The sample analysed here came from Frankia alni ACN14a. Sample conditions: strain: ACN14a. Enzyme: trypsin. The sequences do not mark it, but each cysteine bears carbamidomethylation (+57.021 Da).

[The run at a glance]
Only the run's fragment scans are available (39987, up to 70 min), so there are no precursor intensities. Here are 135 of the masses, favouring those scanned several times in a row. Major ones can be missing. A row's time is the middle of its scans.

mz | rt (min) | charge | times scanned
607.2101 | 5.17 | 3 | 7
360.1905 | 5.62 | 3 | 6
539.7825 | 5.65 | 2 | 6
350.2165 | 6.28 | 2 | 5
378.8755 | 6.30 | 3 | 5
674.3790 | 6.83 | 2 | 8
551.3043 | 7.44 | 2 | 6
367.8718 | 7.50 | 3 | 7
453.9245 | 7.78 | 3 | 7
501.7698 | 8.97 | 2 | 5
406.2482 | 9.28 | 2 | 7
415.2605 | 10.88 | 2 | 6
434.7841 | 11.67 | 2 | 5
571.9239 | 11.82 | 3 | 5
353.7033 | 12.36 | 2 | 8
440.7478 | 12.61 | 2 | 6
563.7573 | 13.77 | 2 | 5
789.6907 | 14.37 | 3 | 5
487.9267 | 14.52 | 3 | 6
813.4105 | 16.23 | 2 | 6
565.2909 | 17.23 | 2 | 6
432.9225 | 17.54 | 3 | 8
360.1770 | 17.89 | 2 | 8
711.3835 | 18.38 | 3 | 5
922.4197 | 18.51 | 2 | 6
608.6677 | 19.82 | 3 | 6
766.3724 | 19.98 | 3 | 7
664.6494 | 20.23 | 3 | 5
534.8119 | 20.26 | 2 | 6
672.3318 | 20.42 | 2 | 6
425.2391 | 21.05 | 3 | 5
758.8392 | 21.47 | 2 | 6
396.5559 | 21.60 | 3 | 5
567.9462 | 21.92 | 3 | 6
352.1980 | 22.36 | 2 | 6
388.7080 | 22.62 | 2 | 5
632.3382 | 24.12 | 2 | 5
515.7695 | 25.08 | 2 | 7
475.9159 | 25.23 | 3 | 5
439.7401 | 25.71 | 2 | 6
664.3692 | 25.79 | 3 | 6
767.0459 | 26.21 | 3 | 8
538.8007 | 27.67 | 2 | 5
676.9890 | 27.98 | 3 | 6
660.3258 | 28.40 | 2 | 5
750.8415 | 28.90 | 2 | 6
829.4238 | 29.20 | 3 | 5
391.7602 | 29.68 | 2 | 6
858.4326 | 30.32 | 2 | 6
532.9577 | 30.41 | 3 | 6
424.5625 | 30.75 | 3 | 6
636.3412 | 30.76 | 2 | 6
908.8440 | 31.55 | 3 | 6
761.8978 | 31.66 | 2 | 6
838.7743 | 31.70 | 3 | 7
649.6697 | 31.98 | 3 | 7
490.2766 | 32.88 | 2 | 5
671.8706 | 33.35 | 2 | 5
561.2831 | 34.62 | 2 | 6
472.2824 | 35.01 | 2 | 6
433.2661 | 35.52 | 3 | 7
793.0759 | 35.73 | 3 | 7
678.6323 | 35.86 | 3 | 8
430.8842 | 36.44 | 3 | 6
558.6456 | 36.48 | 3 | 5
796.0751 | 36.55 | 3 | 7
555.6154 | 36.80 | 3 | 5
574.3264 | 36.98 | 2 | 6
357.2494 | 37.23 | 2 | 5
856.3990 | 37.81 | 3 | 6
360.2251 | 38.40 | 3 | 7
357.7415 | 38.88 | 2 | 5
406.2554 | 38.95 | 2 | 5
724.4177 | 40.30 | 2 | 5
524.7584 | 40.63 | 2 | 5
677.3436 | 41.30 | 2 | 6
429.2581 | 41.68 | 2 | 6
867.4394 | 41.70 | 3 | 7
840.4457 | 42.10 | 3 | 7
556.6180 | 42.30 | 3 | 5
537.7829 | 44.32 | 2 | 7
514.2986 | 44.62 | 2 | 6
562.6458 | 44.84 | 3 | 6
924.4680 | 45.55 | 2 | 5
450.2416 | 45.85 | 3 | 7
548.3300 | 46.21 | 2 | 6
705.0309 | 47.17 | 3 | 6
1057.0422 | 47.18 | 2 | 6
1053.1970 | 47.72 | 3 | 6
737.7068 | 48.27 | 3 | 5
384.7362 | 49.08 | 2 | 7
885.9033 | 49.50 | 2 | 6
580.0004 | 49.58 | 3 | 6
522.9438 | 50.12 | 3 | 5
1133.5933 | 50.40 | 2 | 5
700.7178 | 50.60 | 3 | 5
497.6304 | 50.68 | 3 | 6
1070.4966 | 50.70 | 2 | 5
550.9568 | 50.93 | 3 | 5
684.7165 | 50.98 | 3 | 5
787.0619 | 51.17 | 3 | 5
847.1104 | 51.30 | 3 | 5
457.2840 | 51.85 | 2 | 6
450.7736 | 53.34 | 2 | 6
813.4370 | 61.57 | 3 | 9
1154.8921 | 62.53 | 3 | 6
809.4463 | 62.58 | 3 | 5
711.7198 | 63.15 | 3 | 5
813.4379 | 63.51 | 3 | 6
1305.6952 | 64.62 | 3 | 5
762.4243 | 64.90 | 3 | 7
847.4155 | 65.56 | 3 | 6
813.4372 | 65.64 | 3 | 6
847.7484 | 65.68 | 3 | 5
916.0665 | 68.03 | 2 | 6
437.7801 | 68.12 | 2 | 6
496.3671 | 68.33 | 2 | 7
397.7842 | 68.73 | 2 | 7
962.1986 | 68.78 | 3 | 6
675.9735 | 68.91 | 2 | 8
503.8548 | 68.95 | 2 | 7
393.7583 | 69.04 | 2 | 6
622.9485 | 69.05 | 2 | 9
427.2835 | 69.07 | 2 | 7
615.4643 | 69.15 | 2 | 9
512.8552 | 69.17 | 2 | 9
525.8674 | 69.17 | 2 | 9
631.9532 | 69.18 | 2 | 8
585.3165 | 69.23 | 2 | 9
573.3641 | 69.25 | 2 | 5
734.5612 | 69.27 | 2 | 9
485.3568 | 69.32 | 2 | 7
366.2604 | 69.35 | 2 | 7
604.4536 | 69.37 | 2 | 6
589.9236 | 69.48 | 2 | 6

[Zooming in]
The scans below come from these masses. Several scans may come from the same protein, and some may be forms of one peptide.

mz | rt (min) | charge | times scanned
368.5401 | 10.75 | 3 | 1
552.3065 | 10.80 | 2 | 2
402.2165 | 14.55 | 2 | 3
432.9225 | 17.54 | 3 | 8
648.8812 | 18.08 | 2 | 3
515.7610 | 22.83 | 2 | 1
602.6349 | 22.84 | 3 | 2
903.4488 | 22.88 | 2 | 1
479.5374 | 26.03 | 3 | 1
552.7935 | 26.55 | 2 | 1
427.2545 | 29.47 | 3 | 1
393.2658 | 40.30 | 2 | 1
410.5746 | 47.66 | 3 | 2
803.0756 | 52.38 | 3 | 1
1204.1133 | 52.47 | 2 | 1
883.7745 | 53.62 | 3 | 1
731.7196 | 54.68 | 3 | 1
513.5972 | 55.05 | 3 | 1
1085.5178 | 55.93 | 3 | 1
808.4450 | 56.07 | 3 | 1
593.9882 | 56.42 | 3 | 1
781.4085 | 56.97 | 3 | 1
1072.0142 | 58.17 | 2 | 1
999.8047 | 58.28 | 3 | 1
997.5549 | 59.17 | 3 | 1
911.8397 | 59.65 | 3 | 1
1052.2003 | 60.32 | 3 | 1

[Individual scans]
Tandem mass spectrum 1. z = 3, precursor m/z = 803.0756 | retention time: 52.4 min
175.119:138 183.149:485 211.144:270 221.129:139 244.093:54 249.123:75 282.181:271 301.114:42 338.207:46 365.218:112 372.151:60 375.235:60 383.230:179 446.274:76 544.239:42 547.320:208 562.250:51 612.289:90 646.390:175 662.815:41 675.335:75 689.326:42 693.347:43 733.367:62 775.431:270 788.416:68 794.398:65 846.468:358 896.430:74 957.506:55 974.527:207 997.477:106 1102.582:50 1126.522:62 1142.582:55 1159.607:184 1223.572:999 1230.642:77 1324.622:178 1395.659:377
Candidate peptides:
1) TFTTELLAGDQAGQQAEVTATVR (almost certain)
Protein: Trigger factor (tig, Q0RPH4)
Marked peaks:
175.119 138 y1
183.149 485 ?
211.144 270 ?
221.129 139 a2
244.093 54 internal AGD
249.123 75 b2
282.181 271 ?
301.114 42 internal GDQ
338.207 46 ?
365.218 112 ?
372.151 60 internal AGDQ
375.235 60 y3
383.230 179 ?
446.274 76 y4
544.239 42 ?
547.320 208 y5
562.250 51 b5-H2O
612.289 90 ?
646.390 175 y6
662.815 41 ?
675.335 75 b6-H2O
689.326 42 ?
693.347 43 b6
733.367 62 ?
775.431 270 y7
788.416 68 b7-H2O
794.398 65 ?
846.468 358 y8
896.430 74 ?
957.506 55 y9-NH3
974.527 207 y9
997.477 106 ?
1102.582 50 y10
1126.522 62 ?
1142.582 55 y11-NH3
1159.607 184 y11
1223.572 999 ?
1230.642 77 y12
1324.622 178 ?
1395.659 377 ?

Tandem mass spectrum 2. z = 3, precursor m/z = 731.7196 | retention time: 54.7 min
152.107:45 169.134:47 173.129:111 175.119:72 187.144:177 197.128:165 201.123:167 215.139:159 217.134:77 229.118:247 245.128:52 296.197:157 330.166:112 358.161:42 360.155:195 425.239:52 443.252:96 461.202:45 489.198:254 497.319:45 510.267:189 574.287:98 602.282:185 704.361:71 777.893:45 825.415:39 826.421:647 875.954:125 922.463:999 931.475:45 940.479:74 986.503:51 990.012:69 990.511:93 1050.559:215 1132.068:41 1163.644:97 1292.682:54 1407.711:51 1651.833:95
Candidate peptides:
1) LTVEVPFDELKPSLDATYR (almost certain)
Protein: Trigger factor (tig, Q0RPH4)
Marked peaks:
152.107 45 ?
169.134 47 ?
173.129 111 internal TV-CO
175.119 72 y1
187.144 177 a2
197.128 165 b2-H2O
201.123 167 internal TV
215.139 159 b2
217.134 77 internal PF-CO
229.118 247 internal VE
245.128 52 internal PF
296.197 157 b3-H2O
330.166 112 internal TVE
358.161 42 internal DEL
360.155 195 internal PFD
425.239 52 b4-H2O
443.252 96 b4
461.202 45 ?
489.198 254 internal PFDE
497.319 45 ?
510.267 189 y4
574.287 98 ?
602.282 185 internal PFDEL
704.361 71 y12²⁺
777.893 45 y13²⁺
825.415 39 y7
826.421 647 y14²⁺
875.954 125 y15²⁺
922.463 999 y8
931.475 45 y16-H2O²⁺
940.479 74 y16²⁺
986.503 51 ?
990.012 69 y17²⁺
990.511 93 y17²⁺ iso1
1050.559 215 y9
1132.068 41 ?
1163.644 97 y10
1292.682 54 y11
1407.711 51 y12
1651.833 95 y14

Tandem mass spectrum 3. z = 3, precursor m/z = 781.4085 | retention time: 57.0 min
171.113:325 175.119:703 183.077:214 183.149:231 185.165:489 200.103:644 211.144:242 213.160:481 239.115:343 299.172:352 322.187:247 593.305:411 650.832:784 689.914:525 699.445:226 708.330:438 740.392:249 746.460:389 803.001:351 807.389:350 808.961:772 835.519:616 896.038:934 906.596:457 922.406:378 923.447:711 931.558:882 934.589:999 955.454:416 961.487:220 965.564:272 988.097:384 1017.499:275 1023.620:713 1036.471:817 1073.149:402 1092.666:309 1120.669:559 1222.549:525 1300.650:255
Candidate peptides:
1) VLRPGGAIAVWWNDVDAAEFR (almost certain)
Protein: Methyltransferase type 11 domain-containing protein (FRAAL0970, Q0RS29)
Marked peaks:
171.113 325 ?
175.119 703 y1
183.077 214 ?
183.149 231 ?
185.165 489 a2
200.103 644 ?
211.144 242 ?
213.160 481 b2
239.115 343 ?
299.172 352 internal GGAI
322.187 247 y2
593.305 411 y5
650.832 784 ?
689.914 525 ?
699.445 226 ?
708.330 438 y6
740.392 249 ?
746.460 389 b8-H2O
803.001 351 ?
807.389 350 ?
808.961 772 ?
835.519 616 b9
896.038 934 ?
906.596 457 ?
922.406 378 ?
923.447 711 ?
931.558 882 ?
934.589 999 b10
955.454 416 ?
961.487 220 ?
965.564 272 ?
988.097 384 ?
1017.499 275 ?
1023.620 713 ?
1036.471 817 y9
1073.149 402 ?
1092.666 309 a11
1120.669 559 b11
1222.549 525 y10
1300.650 255 ?

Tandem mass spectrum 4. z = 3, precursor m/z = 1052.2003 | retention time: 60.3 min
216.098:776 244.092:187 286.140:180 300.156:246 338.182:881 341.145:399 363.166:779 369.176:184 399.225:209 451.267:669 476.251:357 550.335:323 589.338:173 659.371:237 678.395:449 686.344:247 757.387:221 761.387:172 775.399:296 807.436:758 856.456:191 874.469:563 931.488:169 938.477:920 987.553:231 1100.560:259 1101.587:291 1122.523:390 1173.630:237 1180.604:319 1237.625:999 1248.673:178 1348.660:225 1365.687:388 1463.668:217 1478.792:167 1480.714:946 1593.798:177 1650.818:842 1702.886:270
Candidate peptides:
1) SQFILDAVIDAESIGIDQGELMEQVIYR with an M+2 precursor (almost certain)
Protein: Trigger factor (tig, Q0RPH4)
Marked peaks:
216.098 776 b2
244.092 187 internal DQ
286.140 180 internal DAV
300.156 246 internal LDA
338.182 881 y2
341.145 399 ?
363.166 779 b3
369.176 184 ?
399.225 209 internal LDAV
451.267 669 y3
476.251 357 b4
550.335 323 y4
589.338 173 b5
659.371 237 ?
678.395 449 y5
686.344 247 ?
757.387 221 b7-H2O
761.387 172 ?
775.399 296 b7
807.436 758 y6
856.456 191 b8-H2O
874.469 563 b8
931.488 169 ?
938.477 920 y7
987.553 231 b9
1100.560 259 ?
1101.587 291 ?
1122.523 390 ?
1173.630 237 ?
1180.604 319 y9
1237.625 999 y10
1248.673 178 ?
1348.660 225 y11-NH3
1365.687 388 y11
1463.668 217 ?
1478.792 167 ?
1480.714 946 y12
1593.798 177 y13
1650.818 842 y14
1702.886 270 ?

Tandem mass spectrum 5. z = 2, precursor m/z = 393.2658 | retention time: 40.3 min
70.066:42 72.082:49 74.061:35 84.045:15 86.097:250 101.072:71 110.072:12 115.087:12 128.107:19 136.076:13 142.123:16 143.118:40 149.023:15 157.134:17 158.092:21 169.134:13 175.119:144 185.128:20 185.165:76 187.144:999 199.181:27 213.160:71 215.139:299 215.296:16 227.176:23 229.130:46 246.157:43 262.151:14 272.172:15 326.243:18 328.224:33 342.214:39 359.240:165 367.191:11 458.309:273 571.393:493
Candidate peptides:
1) TLLVIAR (almost certain)
Protein: Methyltransferase type 11 domain-containing protein (FRAAL0970, Q0RS29)
Marked peaks:
70.066 42 ?
72.082 49 imm V
74.061 35 a1
84.045 15 ?
86.097 250 imm L/I
101.072 71 ?
110.072 12 ?
115.087 12 ?
128.107 19 ?
136.076 13 ?
142.123 16 ?
143.118 40 ?
149.023 15 ?
157.134 17 internal IA-CO
158.092 21 y1-NH3
169.134 13 ?
175.119 144 y1
185.128 20 internal IA
185.165 76 internal LV-CO
187.144 999 a2
199.181 27 internal LL-CO
213.160 71 internal LV
215.139 299 b2
215.296 16 ?
227.176 23 internal LL
229.130 46 y2-NH3
246.157 43 y2
262.151 14 ?
272.172 15 ?
326.243 18 internal LLV
328.224 33 b3
342.214 39 y3-NH3
359.240 165 y3
367.191 11 ?
458.309 273 y4
571.393 493 y5

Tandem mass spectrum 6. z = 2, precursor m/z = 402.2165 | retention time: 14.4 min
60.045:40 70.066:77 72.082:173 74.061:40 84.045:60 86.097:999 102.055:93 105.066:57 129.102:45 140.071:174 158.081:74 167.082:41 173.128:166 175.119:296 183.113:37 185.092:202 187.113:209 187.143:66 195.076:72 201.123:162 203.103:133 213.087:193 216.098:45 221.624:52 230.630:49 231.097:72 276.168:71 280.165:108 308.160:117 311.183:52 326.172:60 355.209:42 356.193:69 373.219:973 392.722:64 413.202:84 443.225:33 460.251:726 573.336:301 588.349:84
Candidate peptides:
1) ETLSPTR (almost certain)
Protein: Trigger factor (tig, Q0RPH4)
Marked peaks:
60.045 40 imm S
70.066 77 imm P
72.082 173 ?
74.061 40 imm T
84.045 60 imm E-H2O
86.097 999 imm L/I
102.055 93 a1
105.066 57 ?
129.102 45 ?
140.071 174 ?
158.081 74 ?
167.082 41 internal SP-H2O
173.128 166 internal LS-CO
175.119 296 y1
183.113 37 internal LS-H2O
185.092 202 internal SP
187.113 209 ?
187.143 66 ?
195.076 72 ?
201.123 162 internal LS
203.103 133 a2
213.087 193 b2-H2O
216.098 45 ?
221.624 52 y4-H2O²⁺
230.630 49 y4²⁺
231.097 72 b2
276.168 71 y2
280.165 108 ?
308.160 117 ?
311.183 52 ?
326.172 60 b3-H2O
355.209 42 y3-H2O
356.193 69 y3-NH3
373.219 973 y3
392.722 64 ?
413.202 84 b4-H2O
443.225 33 y4-NH3
460.251 726 y4
573.336 301 y5
588.349 84 ?

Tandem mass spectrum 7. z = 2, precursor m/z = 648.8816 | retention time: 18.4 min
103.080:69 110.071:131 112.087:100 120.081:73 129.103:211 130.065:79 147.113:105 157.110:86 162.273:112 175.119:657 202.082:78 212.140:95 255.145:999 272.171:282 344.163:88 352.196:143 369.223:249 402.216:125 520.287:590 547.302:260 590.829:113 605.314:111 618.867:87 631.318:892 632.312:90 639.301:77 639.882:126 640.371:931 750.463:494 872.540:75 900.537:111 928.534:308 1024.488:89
Candidate peptides:
1) VSGFRPGKVPPR (highly likely)
Protein: Trigger factor (tig, Q0RPH4)
Marked peaks:
103.080 69 ?
110.071 131 ?
112.087 100 imm R-NH3
120.081 73 imm F
129.103 211 ?
130.065 79 ?
147.113 105 ?
157.110 86 y1-H2O
162.273 112 ?
175.119 657 y1
202.082 78 ?
212.140 95 ?
255.145 999 y2-NH3
272.171 282 y2
344.163 88 ?
352.196 143 y3-NH3
369.223 249 y3
402.216 125 ?
520.287 590 ?
547.302 260 b5
590.829 113 y11-NH3²⁺
605.314 111 ?
618.867 87 ?
631.318 892 ?
632.312 90 ?
639.301 77 ?
639.882 126 ?
640.371 931 p-NH3²⁺
750.463 494 y7
872.540 75 ?
900.537 111 a9
928.534 308 b9
1024.488 89 ?

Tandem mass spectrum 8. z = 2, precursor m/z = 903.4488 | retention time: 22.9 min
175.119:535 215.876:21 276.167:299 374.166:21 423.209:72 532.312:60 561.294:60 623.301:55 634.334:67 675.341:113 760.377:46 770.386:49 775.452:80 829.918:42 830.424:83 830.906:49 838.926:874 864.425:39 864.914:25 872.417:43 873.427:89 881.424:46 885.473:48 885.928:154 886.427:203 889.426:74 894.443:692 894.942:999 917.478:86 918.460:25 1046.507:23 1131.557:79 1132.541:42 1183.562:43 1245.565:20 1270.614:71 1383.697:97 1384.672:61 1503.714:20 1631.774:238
Candidate peptides:
1) EHRLSHELENIGTDR (almost certain)
Protein: Trigger factor (tig, Q0RPH4)
Marked peaks:
175.119 535 y1
215.876 21 ?
276.167 299 ?
374.166 21 y3-NH3
423.209 72 b3
532.312 60 ?
561.294 60 y5
623.301 55 b10²⁺
634.334 67 ?
675.341 113 y6
760.377 46 b6
770.386 49 y13²⁺
775.452 80 ?
829.918 42 y14-H2O²⁺
830.424 83 y14-NH3²⁺
830.906 49 ?
838.926 874 y14²⁺
864.425 39 ?
864.914 25 ?
872.417 43 b7-NH3
873.427 89 ?
881.424 46 ?
885.473 48 ?
885.928 154 ?
886.427 203 ?
889.426 74 b7
894.443 692 p-H2O²⁺
894.942 999 p-NH3²⁺
917.478 86 y8
918.460 25 ?
1046.507 23 y9
1131.557 79 b9
1132.541 42 ?
1183.562 43 y10
1245.565 20 ?
1270.614 71 y11
1383.697 97 y12
1384.672 61 ?
1503.714 20 ?
1631.774 238 b14

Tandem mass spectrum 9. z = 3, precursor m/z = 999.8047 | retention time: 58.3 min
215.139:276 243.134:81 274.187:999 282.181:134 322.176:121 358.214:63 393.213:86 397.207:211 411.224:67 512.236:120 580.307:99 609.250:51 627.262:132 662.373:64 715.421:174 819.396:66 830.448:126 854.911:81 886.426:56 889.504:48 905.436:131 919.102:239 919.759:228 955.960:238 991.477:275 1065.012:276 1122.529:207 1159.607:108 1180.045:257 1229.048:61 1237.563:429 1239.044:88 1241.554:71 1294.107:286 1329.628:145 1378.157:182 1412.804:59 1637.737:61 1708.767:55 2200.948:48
Candidate peptides:
1) ELPALDDDFATTASEFDTLDDLRGDVR (almost certain)
Protein: Trigger factor (tig, Q0RPH4)
Marked peaks:
215.139 276 a2
243.134 81 b2
274.187 999 y2
282.181 134 internal LPA
322.176 121 b3-H2O
358.214 63 y6²⁺
393.213 86 b4-H2O
397.207 211 internal PALD
411.224 67 b4
512.236 120 internal PALDD
580.307 99 y10²⁺
609.250 51 ?
627.262 132 internal PALDDD
662.373 64 ?
715.421 174 y6
819.396 66 y14²⁺
830.448 126 y7
854.911 81 y15²⁺
886.426 56 ?
889.504 48 ?
905.436 131 y16²⁺
919.102 239 ?
919.759 228 ?
955.960 238 y17²⁺
991.477 275 y18²⁺
1065.012 276 y19²⁺
1122.529 207 y20²⁺
1159.607 108 y10
1180.045 257 y21²⁺
1229.048 61 y22-NH3²⁺
1237.563 429 y22²⁺
1239.044 88 ?
1241.554 71 ?
1294.107 286 y23²⁺
1329.628 145 ?
1378.157 182 ?
1412.804 59 ?
1637.737 61 ?
1708.767 55 ?
2200.948 48 ?

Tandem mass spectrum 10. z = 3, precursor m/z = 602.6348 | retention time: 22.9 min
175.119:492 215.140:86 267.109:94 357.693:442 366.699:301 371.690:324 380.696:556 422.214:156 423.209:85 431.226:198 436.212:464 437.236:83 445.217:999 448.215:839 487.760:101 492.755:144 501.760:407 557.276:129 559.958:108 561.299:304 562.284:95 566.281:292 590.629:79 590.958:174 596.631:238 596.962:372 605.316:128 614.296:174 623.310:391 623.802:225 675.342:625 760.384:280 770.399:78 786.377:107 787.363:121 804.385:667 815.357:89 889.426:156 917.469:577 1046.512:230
The same neutral mass as scan 8, in a different charge state and at about the same time. The peaks in common include scan 8's b6, b7, y1, y5, y6, y8, y9 and y13²⁺.
Candidate peptides:
1) EHRLSHELENIGTDR (almost certain)
Protein: Trigger factor (tig, Q0RPH4)
Marked peaks:
175.119 492 y1
215.140 86 ?
267.109 94 b2
357.693 442 ?
366.699 301 ?
371.690 324 b6-H2O²⁺
380.696 556 b6²⁺
422.214 156 ?
423.209 85 b3
431.226 198 ?
436.212 464 b7-H2O²⁺
437.236 83 ?
445.217 999 b7²⁺
448.215 839 y4
487.760 101 ?
492.755 144 b8-H2O²⁺
501.760 407 b8²⁺
557.276 129 b9-H2O²⁺
559.958 108 ?
561.299 304 y5
562.284 95 ?
566.281 292 b9²⁺
590.629 79 ?
590.958 174 ?
596.631 238 p-H2O³⁺
596.962 372 p-NH3³⁺
605.316 128 b5-H2O
614.296 174 b10-H2O²⁺
623.310 391 ?
623.802 225 ?
675.342 625 y6
760.384 280 b6
770.399 78 y13²⁺
786.377 107 y7-H2O
787.363 121 y7-NH3
804.385 667 y7
815.357 89 ?
889.426 156 b7
917.469 577 y8
1046.512 230 y9

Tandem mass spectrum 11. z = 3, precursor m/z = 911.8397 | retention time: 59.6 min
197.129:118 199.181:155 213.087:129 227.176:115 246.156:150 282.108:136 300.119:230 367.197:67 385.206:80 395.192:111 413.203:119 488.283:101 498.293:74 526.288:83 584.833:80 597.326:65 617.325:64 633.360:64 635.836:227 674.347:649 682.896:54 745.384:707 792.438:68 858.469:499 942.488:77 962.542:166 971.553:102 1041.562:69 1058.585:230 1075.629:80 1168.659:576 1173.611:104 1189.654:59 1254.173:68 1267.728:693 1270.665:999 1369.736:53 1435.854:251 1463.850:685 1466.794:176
Candidate peptides:
1) LLESLLERVDVPVPDSLLAGEIEAR (almost certain)
Protein: Trigger factor (tig, Q0RPH4)
Marked peaks:
197.129 118 internal VP
199.181 155 a2
213.087 129 internal PD
227.176 115 b2
246.156 150 y2
282.108 136 internal PDS-H2O
300.119 230 internal PDS
367.197 67 ?
385.206 80 ?
395.192 111 ?
413.203 119 internal PDSL
488.283 101 y4
498.293 74 ?
526.288 83 internal PDSLL
584.833 80 b10²⁺
597.326 65 internal PDSLLA
617.325 64 y5
633.360 64 ?
635.836 227 y12²⁺
674.347 649 y6
682.896 54 b12²⁺
745.384 707 y7
792.438 68 ?
858.469 499 y8
942.488 77 ?
962.542 166 ?
971.553 102 y9
1041.562 69 y10-NH3
1058.585 230 y10
1075.629 80 ?
1168.659 576 b10
1173.611 104 y11
1189.654 59 y22²⁺
1254.173 68 y23²⁺
1267.728 693 b11
1270.665 999 y12
1369.736 53 y13
1435.854 251 a13
1463.850 685 b13
1466.794 176 y14
Probably co-isolated: TITIGFQGVLSGDNQQLGLNALYGVR/3 at m/z 912.16, with 633.360: b6, 792.438: y7, 962.542: y9, 1075.629: y10

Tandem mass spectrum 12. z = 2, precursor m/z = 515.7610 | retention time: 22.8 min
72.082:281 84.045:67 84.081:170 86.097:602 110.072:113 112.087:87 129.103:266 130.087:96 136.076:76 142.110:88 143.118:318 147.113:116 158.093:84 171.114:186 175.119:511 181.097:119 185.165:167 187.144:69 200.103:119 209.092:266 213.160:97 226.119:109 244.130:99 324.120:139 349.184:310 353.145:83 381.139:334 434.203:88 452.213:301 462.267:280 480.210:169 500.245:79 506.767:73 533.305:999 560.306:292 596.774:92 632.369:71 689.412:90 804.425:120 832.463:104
Candidate peptides:
1) EPDGVAISSR (almost certain)
Protein: Pantothenate synthetase 1 (panC1, Q0RK33)
Marked peaks:
72.082 281 imm V
84.045 67 imm E-H2O
84.081 170 ?
86.097 602 imm L/I
110.072 113 ?
112.087 87 imm R-NH3
129.103 266 ?
130.087 96 ?
136.076 76 ?
142.110 88 ?
143.118 318 internal VA-CO
147.113 116 ?
158.093 84 y1-NH3
171.114 186 internal VA
175.119 511 y1
181.097 119 ?
185.165 167 ?
187.144 69 ?
200.103 119 ?
209.092 266 b2-H2O
213.160 97 ?
226.119 109 ?
244.130 99 ?
324.120 139 b3-H2O
349.184 310 y3
353.145 83 ?
381.139 334 b4-H2O
434.203 88 ?
452.213 301 ?
462.267 280 y4
480.210 169 b5-H2O
500.245 79 ?
506.767 73 ?
533.305 999 y5
560.306 292 ?
596.774 92 ?
632.369 71 y6
689.412 90 ?
804.425 120 y8
832.463 104 ?

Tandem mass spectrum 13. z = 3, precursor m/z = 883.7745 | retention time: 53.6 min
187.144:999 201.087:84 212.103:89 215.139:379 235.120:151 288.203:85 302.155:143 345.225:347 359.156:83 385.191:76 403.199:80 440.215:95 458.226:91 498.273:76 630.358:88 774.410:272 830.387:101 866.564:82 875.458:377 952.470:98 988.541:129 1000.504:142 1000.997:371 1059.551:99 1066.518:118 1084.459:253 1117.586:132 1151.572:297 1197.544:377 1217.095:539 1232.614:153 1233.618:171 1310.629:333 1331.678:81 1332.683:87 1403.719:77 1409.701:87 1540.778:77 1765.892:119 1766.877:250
Candidate peptides: not identified
Several fragments fit a peptide of similar m/z: GTAEVILDDDYTWAAK/2 at m/z 884.42, with 359.156: b4, 458.226: b5, 1084.459: y9, 1197.544: y10, 1310.629: y11, 1409.701: y12

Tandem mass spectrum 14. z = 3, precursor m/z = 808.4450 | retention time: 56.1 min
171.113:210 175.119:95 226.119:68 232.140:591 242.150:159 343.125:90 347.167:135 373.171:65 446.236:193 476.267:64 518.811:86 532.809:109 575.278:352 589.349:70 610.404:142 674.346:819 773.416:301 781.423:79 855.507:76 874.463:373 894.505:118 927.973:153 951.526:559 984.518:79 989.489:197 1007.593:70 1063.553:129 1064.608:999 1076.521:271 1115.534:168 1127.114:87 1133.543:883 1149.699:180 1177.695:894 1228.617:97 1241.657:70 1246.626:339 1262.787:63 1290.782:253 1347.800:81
Candidate peptides:
1) AVAVLRPEDLILGSDTVVEVDGR (almost certain)
Protein: dTTP/UTP pyrophosphatase (FRAAL3357, Q0RKF7)
Marked peaks:
171.113 210 b2
175.119 95 y1
226.119 68 ?
232.140 591 y2
242.150 159 b3
343.125 90 ?
347.167 135 y3
373.171 65 internal LGSD
446.236 193 y4
476.267 64 b9²⁺
518.811 86 ?
532.809 109 b10²⁺
575.278 352 y5
589.349 70 b11²⁺
610.404 142 b6
674.346 819 y6
773.416 301 y7
781.423 79 ?
855.507 76 ?
874.463 373 y8
894.505 118 ?
927.973 153 ?
951.526 559 b9
984.518 79 ?
989.489 197 y9
1007.593 70 ?
1063.553 129 ?
1064.608 999 b10
1076.521 271 y10
1115.534 168 y11-H2O
1127.114 87 y21²⁺
1133.543 883 y11
1149.699 180 a11
1177.695 894 b11
1228.617 97 y12-H2O
1241.657 70 ?
1246.626 339 y12
1262.787 63 a12
1290.782 253 b12
1347.800 81 b13

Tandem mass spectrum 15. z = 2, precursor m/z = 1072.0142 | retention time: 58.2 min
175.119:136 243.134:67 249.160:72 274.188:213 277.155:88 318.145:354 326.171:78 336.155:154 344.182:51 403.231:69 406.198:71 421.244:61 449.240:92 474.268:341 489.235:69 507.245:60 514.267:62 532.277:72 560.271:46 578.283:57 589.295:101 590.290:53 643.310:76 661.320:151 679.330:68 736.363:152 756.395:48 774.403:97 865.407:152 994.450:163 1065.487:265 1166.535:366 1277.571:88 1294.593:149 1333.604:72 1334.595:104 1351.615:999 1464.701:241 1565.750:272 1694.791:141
Candidate peptides:
1) ATYLETLGQTAEEFDAEVR (almost certain)
Protein: Trigger factor (tig, Q0RPH4)
Marked peaks:
175.119 136 y1
243.134 67 internal LE
249.160 72 internal YL-CO
274.188 213 y2
277.155 88 internal YL
318.145 354 b3-H2O
326.171 78 internal LET-H2O
336.155 154 b3
344.182 51 internal LET
403.231 69 y3
406.198 71 internal YLE
421.244 61 a4
449.240 92 b4
474.268 341 y4
489.235 69 ?
507.245 60 internal TYLE
514.267 62 ?
532.277 72 ?
560.271 46 b5-H2O
578.283 57 b5
589.295 101 y5
590.290 53 ?
643.310 76 ?
661.320 151 b6-H2O
679.330 68 b6
736.363 152 y6
756.395 48 ?
774.403 97 b7-H2O
865.407 152 y7
994.450 163 y8
1065.487 265 y9
1166.535 366 y10
1277.571 88 y11-NH3
1294.593 149 y11
1333.604 72 y12-H2O
1334.595 104 y12-NH3
1351.615 999 y12
1464.701 241 y13
1565.750 272 y14
1694.791 141 y15

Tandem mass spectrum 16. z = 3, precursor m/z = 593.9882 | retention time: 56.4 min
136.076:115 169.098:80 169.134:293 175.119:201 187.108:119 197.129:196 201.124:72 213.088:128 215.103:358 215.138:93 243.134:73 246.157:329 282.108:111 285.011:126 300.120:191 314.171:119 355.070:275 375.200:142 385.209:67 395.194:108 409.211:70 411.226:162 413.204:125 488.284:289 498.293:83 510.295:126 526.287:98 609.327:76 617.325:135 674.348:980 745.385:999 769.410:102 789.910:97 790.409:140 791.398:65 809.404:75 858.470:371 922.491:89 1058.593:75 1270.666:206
Relative to scan 11, this peptide measures about 953.55 Da lighter. Recurring here: that scan's y2, y4, y5, y6, y7, y8, y10 and y12. Moved by the same mass: that scan's b10 to 215.103 (b2 here), b11 to 314.171 (b3 here), b13 to 510.295 (b5 here).
Candidate peptides:
1) VDVPVPDSLLAGEIEAR (almost certain)
Protein: Trigger factor (tig, Q0RPH4)
Marked peaks:
136.076 115 ?
169.098 80 ?
169.134 293 internal VP-CO
175.119 201 y1
187.108 119 a2
197.129 196 internal VP
201.124 72 internal SL
213.088 128 internal PD
215.103 358 b2
215.138 93 internal EI-CO
243.134 73 internal EI
246.157 329 y2
282.108 111 internal PDS-H2O
285.011 126 ?
300.120 191 internal PDS
314.171 119 b3
355.070 275 ?
375.200 142 y3
385.209 67 ?
395.194 108 ?
409.211 70 internal PVPD
411.226 162 b4
413.204 125 internal PDSL
488.284 289 y4
498.293 83 ?
510.295 126 b5
526.287 98 internal PDSLL
609.327 76 internal PVPDSL
617.325 135 y5
674.348 980 y6
745.385 999 y7
769.410 102 ?
789.910 97 ?
790.409 140 ?
791.398 65 b8-H2O
809.404 75 b8
858.470 371 y8
922.491 89 b9
1058.593 75 y10
1270.666 206 y12

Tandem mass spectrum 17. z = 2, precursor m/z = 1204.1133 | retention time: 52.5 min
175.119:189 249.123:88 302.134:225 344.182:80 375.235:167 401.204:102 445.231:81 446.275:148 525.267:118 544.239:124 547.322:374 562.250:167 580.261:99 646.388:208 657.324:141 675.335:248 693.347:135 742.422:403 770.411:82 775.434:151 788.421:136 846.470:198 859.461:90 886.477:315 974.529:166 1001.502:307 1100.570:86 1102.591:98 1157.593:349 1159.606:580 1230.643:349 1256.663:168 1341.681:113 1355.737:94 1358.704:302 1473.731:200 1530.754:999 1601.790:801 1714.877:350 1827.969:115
The same neutral mass as scan 1, in a different charge state and at about the same time. Shared peaks include that scan's y5, y6, y7, y8, y9, y10, y11 and y12.
Candidate peptides:
1) TFTTELLAGDQAGQQAEVTATVR (almost certain)
Protein: Trigger factor (tig, Q0RPH4)
Marked peaks:
175.119 189 y1
249.123 88 b2
302.134 225 ?
344.182 80 internal TEL
375.235 167 y3
401.204 102 internal AEVT
445.231 81 internal TTEL
446.275 148 y4
525.267 118 ?
544.239 124 ?
547.322 374 y5
562.250 167 b5-H2O
580.261 99 b5
646.388 208 y6
657.324 141 ?
675.335 248 b6-H2O
693.347 135 b6
742.422 403 ?
770.411 82 ?
775.434 151 y7
788.421 136 b7-H2O
846.470 198 y8
859.461 90 b8-H2O
886.477 315 ?
974.529 166 y9
1001.502 307 ?
1100.570 86 ?
1102.591 98 y10
1157.593 349 ?
1159.606 580 y11
1230.643 349 y12
1256.663 168 ?
1341.681 113 y13-NH3
1355.737 94 ?
1358.704 302 y13
1473.731 200 y14
1530.754 999 y15
1601.790 801 y16
1714.877 350 y17
1827.969 115 y18

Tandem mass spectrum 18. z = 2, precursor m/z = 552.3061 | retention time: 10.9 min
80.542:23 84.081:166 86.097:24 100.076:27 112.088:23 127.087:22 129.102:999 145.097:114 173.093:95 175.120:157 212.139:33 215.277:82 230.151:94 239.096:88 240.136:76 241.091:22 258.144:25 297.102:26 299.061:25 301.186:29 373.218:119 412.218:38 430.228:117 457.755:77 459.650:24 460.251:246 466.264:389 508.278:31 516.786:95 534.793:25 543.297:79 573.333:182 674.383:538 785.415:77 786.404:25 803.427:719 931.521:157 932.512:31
Against scan 6, the neutral mass is about 300.18 Da heavier. The peaks in common include scan 6's y1, y3, y4 and y5.
Candidate peptides:
1) ATKETLSPTR (almost certain)
Protein: Trigger factor (tig, Q0RPH4)
Marked peaks:
80.542 23 ?
84.081 166 imm K-NH3
86.097 24 imm L/I
100.076 27 ?
112.088 23 imm R-NH3
127.087 22 ?
129.102 999 ?
145.097 114 a2
173.093 95 b2
175.120 157 y1
212.139 33 internal TK-H2O
215.277 82 ?
230.151 94 internal TK
239.096 88 ?
240.136 76 internal KE-H2O
241.091 22 ?
258.144 25 internal KE
297.102 26 ?
299.061 25 ?
301.186 29 b3
373.218 119 y3
412.218 38 b4-H2O
430.228 117 b4
457.755 77 y8-NH3²⁺
459.650 24 ?
460.251 246 y4
466.264 389 y8²⁺
508.278 31 y9-NH3²⁺
516.786 95 y9²⁺
534.793 25 ?
543.297 79 p-H2O²⁺
573.333 182 y5
674.383 538 y6
785.415 77 y7-H2O
786.404 25 y7-NH3
803.427 719 y7
931.521 157 y8
932.512 31 ?

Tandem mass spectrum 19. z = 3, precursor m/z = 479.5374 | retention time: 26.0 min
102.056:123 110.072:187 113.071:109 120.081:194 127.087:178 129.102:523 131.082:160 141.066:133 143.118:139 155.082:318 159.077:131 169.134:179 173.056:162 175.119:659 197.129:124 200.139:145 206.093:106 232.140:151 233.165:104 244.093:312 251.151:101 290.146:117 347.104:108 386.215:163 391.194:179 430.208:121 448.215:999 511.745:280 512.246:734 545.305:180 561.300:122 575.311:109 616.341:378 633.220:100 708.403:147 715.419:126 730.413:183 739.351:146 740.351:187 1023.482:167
Relative to scan 10, this peptide measures about 369.29 Da lighter. Recurring here: that scan's y1, y4 and y5.
Candidate peptides:
1) LSHELENIGTDR and an iron(III) ion in place of three protons (+52.911 Da), position not fixed by the fragments (highly likely)
Protein: Trigger factor (tig, Q0RPH4)
Marked peaks:
102.056 123 imm E
110.072 187 imm H
113.071 109 ?
120.081 194 ?
127.087 178 ?
129.102 523 ?
131.082 160 ?
141.066 133 ?
143.118 139 ?
155.082 318 ?
159.077 131 ?
169.134 179 ?
173.056 162 ?
175.119 659 y1
197.129 124 ?
200.139 145 ?
206.093 106 ?
232.140 151 ?
233.165 104 ?
244.093 312 ?
251.151 101 ?
290.146 117 y2
347.104 108 ?
386.215 163 ?
391.194 179 y3
430.208 121 y4-H2O
448.215 999 y4
511.745 280 ?
512.246 734 ?
545.305 180 ?
561.300 122 y5
575.311 109 ?
616.341 378 ?
633.220 100 b5
708.403 147 ?
715.419 126 ?
730.413 183 ?
739.351 146 ?
740.351 187 ?
1023.482 167 ?

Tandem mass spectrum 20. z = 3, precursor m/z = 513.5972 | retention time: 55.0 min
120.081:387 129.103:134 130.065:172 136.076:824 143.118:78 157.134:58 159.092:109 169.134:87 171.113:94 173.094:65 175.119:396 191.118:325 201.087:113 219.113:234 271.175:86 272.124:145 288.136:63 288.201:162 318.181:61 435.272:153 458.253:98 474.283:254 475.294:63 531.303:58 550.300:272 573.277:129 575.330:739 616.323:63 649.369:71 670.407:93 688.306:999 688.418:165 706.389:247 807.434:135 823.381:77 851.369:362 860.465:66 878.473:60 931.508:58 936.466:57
Candidate peptides:
1) RIGMDDYLTWLR (almost certain)
Protein: Methyltransferase type 11 domain-containing protein (FRAAL0970, Q0RS29)
Marked peaks:
120.081 387 ?
129.103 134 ?
130.065 172 ?
136.076 824 imm Y
143.118 78 internal IG-CO
157.134 58 ?
159.092 109 imm W
169.134 87 ?
171.113 94 internal IG
173.094 65 ?
175.119 396 y1
191.118 325 ?
201.087 113 ?
219.113 234 ?
271.175 86 y2-NH3
272.124 145 ?
288.136 63 internal TW
288.201 162 y2
318.181 61 ?
435.272 153 ?
458.253 98 b4
474.283 254 y3
475.294 63 ?
531.303 58 ?
550.300 272 ?
573.277 129 b5
575.330 739 y4
616.323 63 ?
649.369 71 ?
670.407 93 y5-H2O
688.306 999 b6
688.418 165 y5
706.389 247 ?
807.434 135 ?
823.381 77 a7
851.369 362 b7
860.465 66 ?
878.473 60 ?
931.508 58 ?
936.466 57 ?
Probably co-isolated: AFVAEAAATGVDIFR/3 at m/z 513.27, with 219.113: b2, 318.181: b3, 435.272: y3, 550.300: y4, 649.369: y5, 706.389: y6, 807.434: y7, 878.473: y8

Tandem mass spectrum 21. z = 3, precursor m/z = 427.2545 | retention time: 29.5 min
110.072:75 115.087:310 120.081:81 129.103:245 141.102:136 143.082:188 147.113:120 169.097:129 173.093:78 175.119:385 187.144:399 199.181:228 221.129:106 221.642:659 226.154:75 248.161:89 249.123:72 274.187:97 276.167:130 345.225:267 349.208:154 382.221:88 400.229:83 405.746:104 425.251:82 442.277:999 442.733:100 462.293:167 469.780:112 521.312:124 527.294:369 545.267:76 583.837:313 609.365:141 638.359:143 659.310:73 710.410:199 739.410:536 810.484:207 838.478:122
Candidate peptides:
1) LLDRSPGVPAVR (almost certain)
Protein: Methyltransferase type 11 domain-containing protein (FRAAL0970, Q0RS29)
Marked peaks:
110.072 75 ?
115.087 310 ?
120.081 81 ?
129.103 245 ?
141.102 136 internal PA-CO
143.082 188 ?
147.113 120 ?
169.097 129 internal PA
173.093 78 ?
175.119 385 y1
187.144 399 ?
199.181 228 a2
221.129 106 ?
221.642 659 y4²⁺
226.154 75 ?
248.161 89 ?
249.123 72 ?
274.187 97 y2
276.167 130 ?
345.225 267 y3
349.208 154 ?
382.221 88 ?
400.229 83 ?
405.746 104 ?
425.251 82 y4-NH3
442.277 999 y4
442.733 100 ?
462.293 167 ?
469.780 112 y9²⁺
521.312 124 internal PGVPAV
527.294 369 y10²⁺
545.267 76 ?
583.837 313 y11²⁺
609.365 141 ?
638.359 143 ?
659.310 73 ?
710.410 199 ?
739.410 536 b7
810.484 207 a8
838.478 122 b8

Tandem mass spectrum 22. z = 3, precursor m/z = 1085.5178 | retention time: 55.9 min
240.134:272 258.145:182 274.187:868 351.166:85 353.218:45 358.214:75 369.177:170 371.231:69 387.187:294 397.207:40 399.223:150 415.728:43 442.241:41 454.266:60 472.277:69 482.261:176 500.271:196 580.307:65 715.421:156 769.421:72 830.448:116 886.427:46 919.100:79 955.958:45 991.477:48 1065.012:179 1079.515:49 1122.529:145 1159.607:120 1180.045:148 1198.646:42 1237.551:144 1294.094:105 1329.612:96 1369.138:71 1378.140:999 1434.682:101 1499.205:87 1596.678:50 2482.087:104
Compared with scan 9, the neutral mass is about 257.14 Da heavier. The peaks in common include scan 9's y10²⁺, y17²⁺, y18²⁺, y19²⁺, y20²⁺, y21²⁺, y22²⁺ and y23²⁺. Moved by the same mass: that scan's b2 to 500.271 (b4 here).
Candidate peptides:
1) EKELPALDDDFATTASEFDTLDDLRGDVR (almost certain)
Protein: Trigger factor (tig, Q0RPH4)
Marked peaks:
240.134 272 b2-H2O
258.145 182 b2
274.187 868 y2
351.166 85 ?
353.218 45 internal KEL-H2O
358.214 75 y6²⁺
369.177 170 b3-H2O
371.231 69 internal KEL
387.187 294 b3
397.207 40 internal PALD
399.223 150 ?
415.728 43 y7²⁺
442.241 41 internal DLRG
454.266 60 ?
472.277 69 a4
482.261 176 b4-H2O
500.271 196 b4
580.307 65 y10²⁺
715.421 156 y6
769.421 72 ?
830.448 116 y7
886.427 46 ?
919.100 79 ?
955.958 45 y17²⁺
991.477 48 y18²⁺
1065.012 179 y19²⁺
1079.515 49 p-H2O³⁺
1122.529 145 y20²⁺
1159.607 120 y10
1180.045 148 y21²⁺
1198.646 42 ?
1237.551 144 y22²⁺
1294.094 105 y23²⁺
1329.612 96 y24²⁺
1369.138 71 y25-H2O²⁺
1378.140 999 y25²⁺
1434.682 101 y26²⁺
1499.205 87 y27²⁺
1596.678 50 ?
2482.087 104 ?

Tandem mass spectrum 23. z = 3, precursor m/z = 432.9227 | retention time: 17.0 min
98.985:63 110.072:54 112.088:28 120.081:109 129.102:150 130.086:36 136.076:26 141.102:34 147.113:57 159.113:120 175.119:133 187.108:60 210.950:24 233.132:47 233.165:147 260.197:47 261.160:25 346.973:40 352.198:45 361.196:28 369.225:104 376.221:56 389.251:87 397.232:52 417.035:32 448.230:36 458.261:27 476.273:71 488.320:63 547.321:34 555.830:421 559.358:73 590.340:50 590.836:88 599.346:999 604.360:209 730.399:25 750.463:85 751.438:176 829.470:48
The same neutral mass as scan 7, at another charge. The peaks in common include that scan's y1, y3 and y7.
Candidate peptides:
1) VSGFRPGKVPPR (almost certain)
Protein: Trigger factor (tig, Q0RPH4)
Marked peaks:
98.985 63 ?
110.072 54 ?
112.088 28 imm R-NH3
120.081 109 imm F
129.102 150 ?
130.086 36 ?
136.076 26 ?
141.102 34 ?
147.113 57 ?
159.113 120 a2
175.119 133 y1
187.108 60 b2
210.950 24 ?
233.132 47 ?
233.165 147 ?
260.197 47 ?
261.160 25 ?
346.973 40 ?
352.198 45 y3-NH3
361.196 28 internal GFR
369.225 104 y3
376.221 56 ?
389.251 87 ?
397.232 52 ?
417.035 32 ?
448.230 36 internal SGFR
458.261 27 ?
476.273 71 ?
488.320 63 ?
547.321 34 y10-NH3²⁺
555.830 421 y10²⁺
559.358 73 ?
590.340 50 y11-H2O²⁺
590.836 88 y11-NH3²⁺
599.346 999 y11²⁺
604.360 209 ?
730.399 25 ?
750.463 85 y7
751.438 176 ?
829.470 48 b8

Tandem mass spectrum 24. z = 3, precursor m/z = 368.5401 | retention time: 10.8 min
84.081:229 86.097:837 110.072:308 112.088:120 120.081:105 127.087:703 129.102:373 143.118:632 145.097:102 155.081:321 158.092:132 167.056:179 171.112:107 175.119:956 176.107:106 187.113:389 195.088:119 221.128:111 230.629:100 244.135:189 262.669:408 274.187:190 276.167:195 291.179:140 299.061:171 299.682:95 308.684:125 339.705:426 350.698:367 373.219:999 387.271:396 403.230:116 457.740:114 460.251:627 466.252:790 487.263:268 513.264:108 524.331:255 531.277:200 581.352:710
Same neutral mass as scan 18, in a different charge state and at about the same time. Recurring here: scan 18's y1, y3 and y4.
Candidate peptides:
1) ATKETLSPTR (almost certain)
Protein: Trigger factor (tig, Q0RPH4)
Marked peaks:
84.081 229 imm K-NH3
86.097 837 imm L/I
110.072 308 ?
112.088 120 imm R-NH3
120.081 105 ?
127.087 703 ?
129.102 373 ?
143.118 632 ?
145.097 102 a2
155.081 321 b2-H2O
158.092 132 y1-NH3
167.056 179 ?
171.112 107 ?
175.119 956 y1
176.107 106 ?
187.113 389 y3²⁺
195.088 119 ?
221.128 111 ?
230.629 100 y4²⁺
244.135 189 ?
262.669 408 ?
274.187 190 ?
276.167 195 y2
291.179 140 ?
299.061 171 ?
299.682 95 ?
308.684 125 ?
339.705 426 ?
350.698 367 ?
373.219 999 y3
387.271 396 ?
403.230 116 ?
457.740 114 ?
460.251 627 y4
466.252 790 ?
487.263 268 ?
513.264 108 b5-H2O
524.331 255 ?
531.277 200 b5
581.352 710 ?

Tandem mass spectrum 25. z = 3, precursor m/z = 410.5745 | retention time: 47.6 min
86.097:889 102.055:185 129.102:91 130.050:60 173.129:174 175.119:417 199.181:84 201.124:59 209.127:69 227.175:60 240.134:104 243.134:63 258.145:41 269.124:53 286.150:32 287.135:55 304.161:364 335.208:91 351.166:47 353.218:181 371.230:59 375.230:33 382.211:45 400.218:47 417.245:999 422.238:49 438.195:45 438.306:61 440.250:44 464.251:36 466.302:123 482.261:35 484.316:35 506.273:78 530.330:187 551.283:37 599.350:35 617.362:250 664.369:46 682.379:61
Candidate peptides:
1) EKLLESLLER (almost certain)
Protein: Trigger factor (tig, Q0RPH4)
Marked peaks:
86.097 889 imm L/I
102.055 185 a1
129.102 91 ?
130.050 60 ?
173.129 174 internal SL-CO
175.119 417 y1
199.181 84 internal LL-CO
201.124 59 internal SL
209.127 69 y3²⁺
227.175 60 internal LL
240.134 104 b2-H2O
243.134 63 internal LE
258.145 41 b2
269.124 53 ?
286.150 32 y2-H2O
287.135 55 y2-NH3
304.161 364 y2
335.208 91 ?
351.166 47 ?
353.218 181 b3-H2O
371.230 59 b3
375.230 33 ?
382.211 45 ?
400.218 47 y3-NH3
417.245 999 y3
422.238 49 ?
438.195 45 ?
438.306 61 ?
440.250 44 ?
464.251 36 ?
466.302 123 b4-H2O
482.261 35 ?
484.316 35 b4
506.273 78 ?
530.330 187 y4
551.283 37 ?
599.350 35 y5-H2O
617.362 250 y5
664.369 46 ?
682.379 61 b6-H2O

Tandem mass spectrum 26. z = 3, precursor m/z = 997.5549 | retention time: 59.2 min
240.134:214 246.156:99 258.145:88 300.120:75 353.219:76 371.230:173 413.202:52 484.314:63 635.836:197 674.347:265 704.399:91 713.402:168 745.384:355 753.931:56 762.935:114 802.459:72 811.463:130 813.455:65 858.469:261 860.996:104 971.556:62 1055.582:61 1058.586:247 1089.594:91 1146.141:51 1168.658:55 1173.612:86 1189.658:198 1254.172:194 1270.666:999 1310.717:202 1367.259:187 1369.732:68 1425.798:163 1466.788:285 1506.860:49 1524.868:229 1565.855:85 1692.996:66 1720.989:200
Compared with scan 11, the neutral mass is about 257.15 Da heavier. Recurring here: scan 11's y10, y11, y12, y12²⁺, y13, y14, y22²⁺ and y23²⁺. Shifted by that mass, divided by the ion's charge: scan 11's b2 to 484.314 (b4 here), b10 to 1425.798 (b12 here), b10²⁺ to 713.402 (b12²⁺ here), b11 to 1524.868 (b13 here), b12²⁺ to 811.463 (b14²⁺ here).
Candidate peptides:
1) EKLLESLLERVDVPVPDSLLAGEIEAR (almost certain)
Protein: Trigger factor (tig, Q0RPH4)
Marked peaks:
240.134 214 b2-H2O
246.156 99 y2
258.145 88 b2
300.120 75 internal PDS
353.219 76 b3-H2O
371.230 173 b3
413.202 52 internal PDSL
484.314 63 b4
635.836 197 y12²⁺
674.347 265 y6
704.399 91 b12-H2O²⁺
713.402 168 b12²⁺
745.384 355 y7
753.931 56 b13-H2O²⁺
762.935 114 b13²⁺
802.459 72 b14-H2O²⁺
811.463 130 b14²⁺
813.455 65 ?
858.469 261 y8
860.996 104 b15²⁺
971.556 62 y9
1055.582 61 ?
1058.586 247 y10
1089.594 91 y20²⁺
1146.141 51 y21²⁺
1168.658 55 ?
1173.612 86 y11
1189.658 198 y22²⁺
1254.172 194 y23²⁺
1270.666 999 y12
1310.717 202 y24²⁺
1367.259 187 y25²⁺
1369.732 68 y13
1425.798 163 b12
1466.788 285 y14
1506.860 49 b13-H2O
1524.868 229 b13
1565.855 85 y15
1692.996 66 a15
1720.989 200 b15

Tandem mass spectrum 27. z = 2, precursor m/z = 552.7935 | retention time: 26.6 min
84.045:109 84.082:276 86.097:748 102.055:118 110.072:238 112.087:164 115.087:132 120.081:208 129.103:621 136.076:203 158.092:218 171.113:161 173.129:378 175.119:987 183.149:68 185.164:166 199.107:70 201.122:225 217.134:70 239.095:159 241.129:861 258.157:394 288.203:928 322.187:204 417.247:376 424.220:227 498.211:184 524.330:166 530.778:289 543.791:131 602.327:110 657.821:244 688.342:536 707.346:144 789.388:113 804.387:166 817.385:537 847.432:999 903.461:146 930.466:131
Candidate peptides:
1) TRPFADELR (almost certain)
Protein: Methyltransferase type 11 domain-containing protein (FRAAL0970, Q0RS29)
Marked peaks:
84.045 109 imm E-H2O
84.082 276 ?
86.097 748 imm L/I
102.055 118 imm E
110.072 238 ?
112.087 164 imm R-NH3
115.087 132 ?
120.081 208 imm F
129.103 621 ?
136.076 203 ?
158.092 218 y1-NH3
171.113 161 ?
173.129 378 ?
175.119 987 y1
183.149 68 ?
185.164 166 ?
199.107 70 ?
201.122 225 ?
217.134 70 ?
239.095 159 ?
241.129 861 b2-NH3
258.157 394 b2
288.203 928 y2
322.187 204 ?
417.247 376 y3
424.220 227 y7²⁺
498.211 184 ?
524.330 166 ?
530.778 289 ?
543.791 131 p-H2O²⁺
602.327 110 ?
657.821 244 ?
688.342 536 b6
707.346 144 ?
789.388 113 a7
804.387 166 ?
817.385 537 b7
847.432 999 y7
903.461 146 ?
930.466 131 b8

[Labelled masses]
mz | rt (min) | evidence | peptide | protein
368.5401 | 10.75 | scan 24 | ATKETLSPTR | tig
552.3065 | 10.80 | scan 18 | ATKETLSPTR | tig
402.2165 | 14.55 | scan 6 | ETLSPTR | tig
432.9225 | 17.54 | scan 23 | VSGFRPGKVPPR | tig
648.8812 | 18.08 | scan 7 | VSGFRPGKVPPR | tig
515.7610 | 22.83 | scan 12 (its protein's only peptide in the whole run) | EPDGVAISSR | panC1 (rests on one peptide)
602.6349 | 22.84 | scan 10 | EHRLSHELENIGTDR | tig
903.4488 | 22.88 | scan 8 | EHRLSHELENIGTDR | tig
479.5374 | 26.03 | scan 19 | LSHELENIGTDR with an iron(III) ion in place of three protons (+52.911 Da); the site is not settled | tig
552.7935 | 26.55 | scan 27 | TRPFADELR | Methyltransferase type 11 domain-containing protein (Q0RS29)
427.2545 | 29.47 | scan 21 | LLDRSPGVPAVR | Methyltransferase type 11 domain-containing protein (Q0RS29)
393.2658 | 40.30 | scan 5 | TLLVIAR | Methyltransferase type 11 domain-containing protein (Q0RS29)
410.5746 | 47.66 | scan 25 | EKLLESLLER | tig
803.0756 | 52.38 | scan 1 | TFTTELLAGDQAGQQAEVTATVR | tig
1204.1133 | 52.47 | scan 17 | TFTTELLAGDQAGQQAEVTATVR | tig
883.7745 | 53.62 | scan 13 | unknown | -
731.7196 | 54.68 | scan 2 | LTVEVPFDELKPSLDATYR | tig
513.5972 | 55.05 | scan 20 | RIGMDDYLTWLR | Methyltransferase type 11 domain-containing protein (Q0RS29)
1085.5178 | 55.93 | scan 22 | EKELPALDDDFATTASEFDTLDDLRGDVR | tig
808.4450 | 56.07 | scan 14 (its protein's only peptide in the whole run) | AVAVLRPEDLILGSDTVVEVDGR | dTTP/UTP pyrophosphatase (Q0RKF7) (rests on one peptide)
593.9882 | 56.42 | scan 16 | VDVPVPDSLLAGEIEAR | tig
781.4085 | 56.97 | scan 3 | VLRPGGAIAVWWNDVDAAEFR | Methyltransferase type 11 domain-containing protein (Q0RS29)
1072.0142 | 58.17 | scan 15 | ATYLETLGQTAEEFDAEVR | tig
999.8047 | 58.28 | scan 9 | ELPALDDDFATTASEFDTLDDLRGDVR | tig
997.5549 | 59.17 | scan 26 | EKLLESLLERVDVPVPDSLLAGEIEAR | tig
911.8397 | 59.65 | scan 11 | LLESLLERVDVPVPDSLLAGEIEAR | tig
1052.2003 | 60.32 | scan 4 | SQFILDAVIDAESIGIDQGELMEQVIYR with an M+2 precursor | tig

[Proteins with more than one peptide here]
- Scans 1, 2, 4, 6, 7, 8, 9, 10, 11, 15, 16, 17, 18, 19, 22, 23, 24, 25 and 26: 15 peptides of Trigger factor (tig, Q0RPH4). These scans cover residues 3-12, 15-33, 41-52, 213-235, 239-267, 284-344 and 353-380 of its 493 residues.
- Scans 3, 5, 20, 21 and 27: 5 peptides of Methyltransferase type 11 domain-containing protein (FRAAL0970, Q0RS29). These scans cover residues 71-82, 119-139, 161-169, 187-198 and 236-242 of its 246 residues.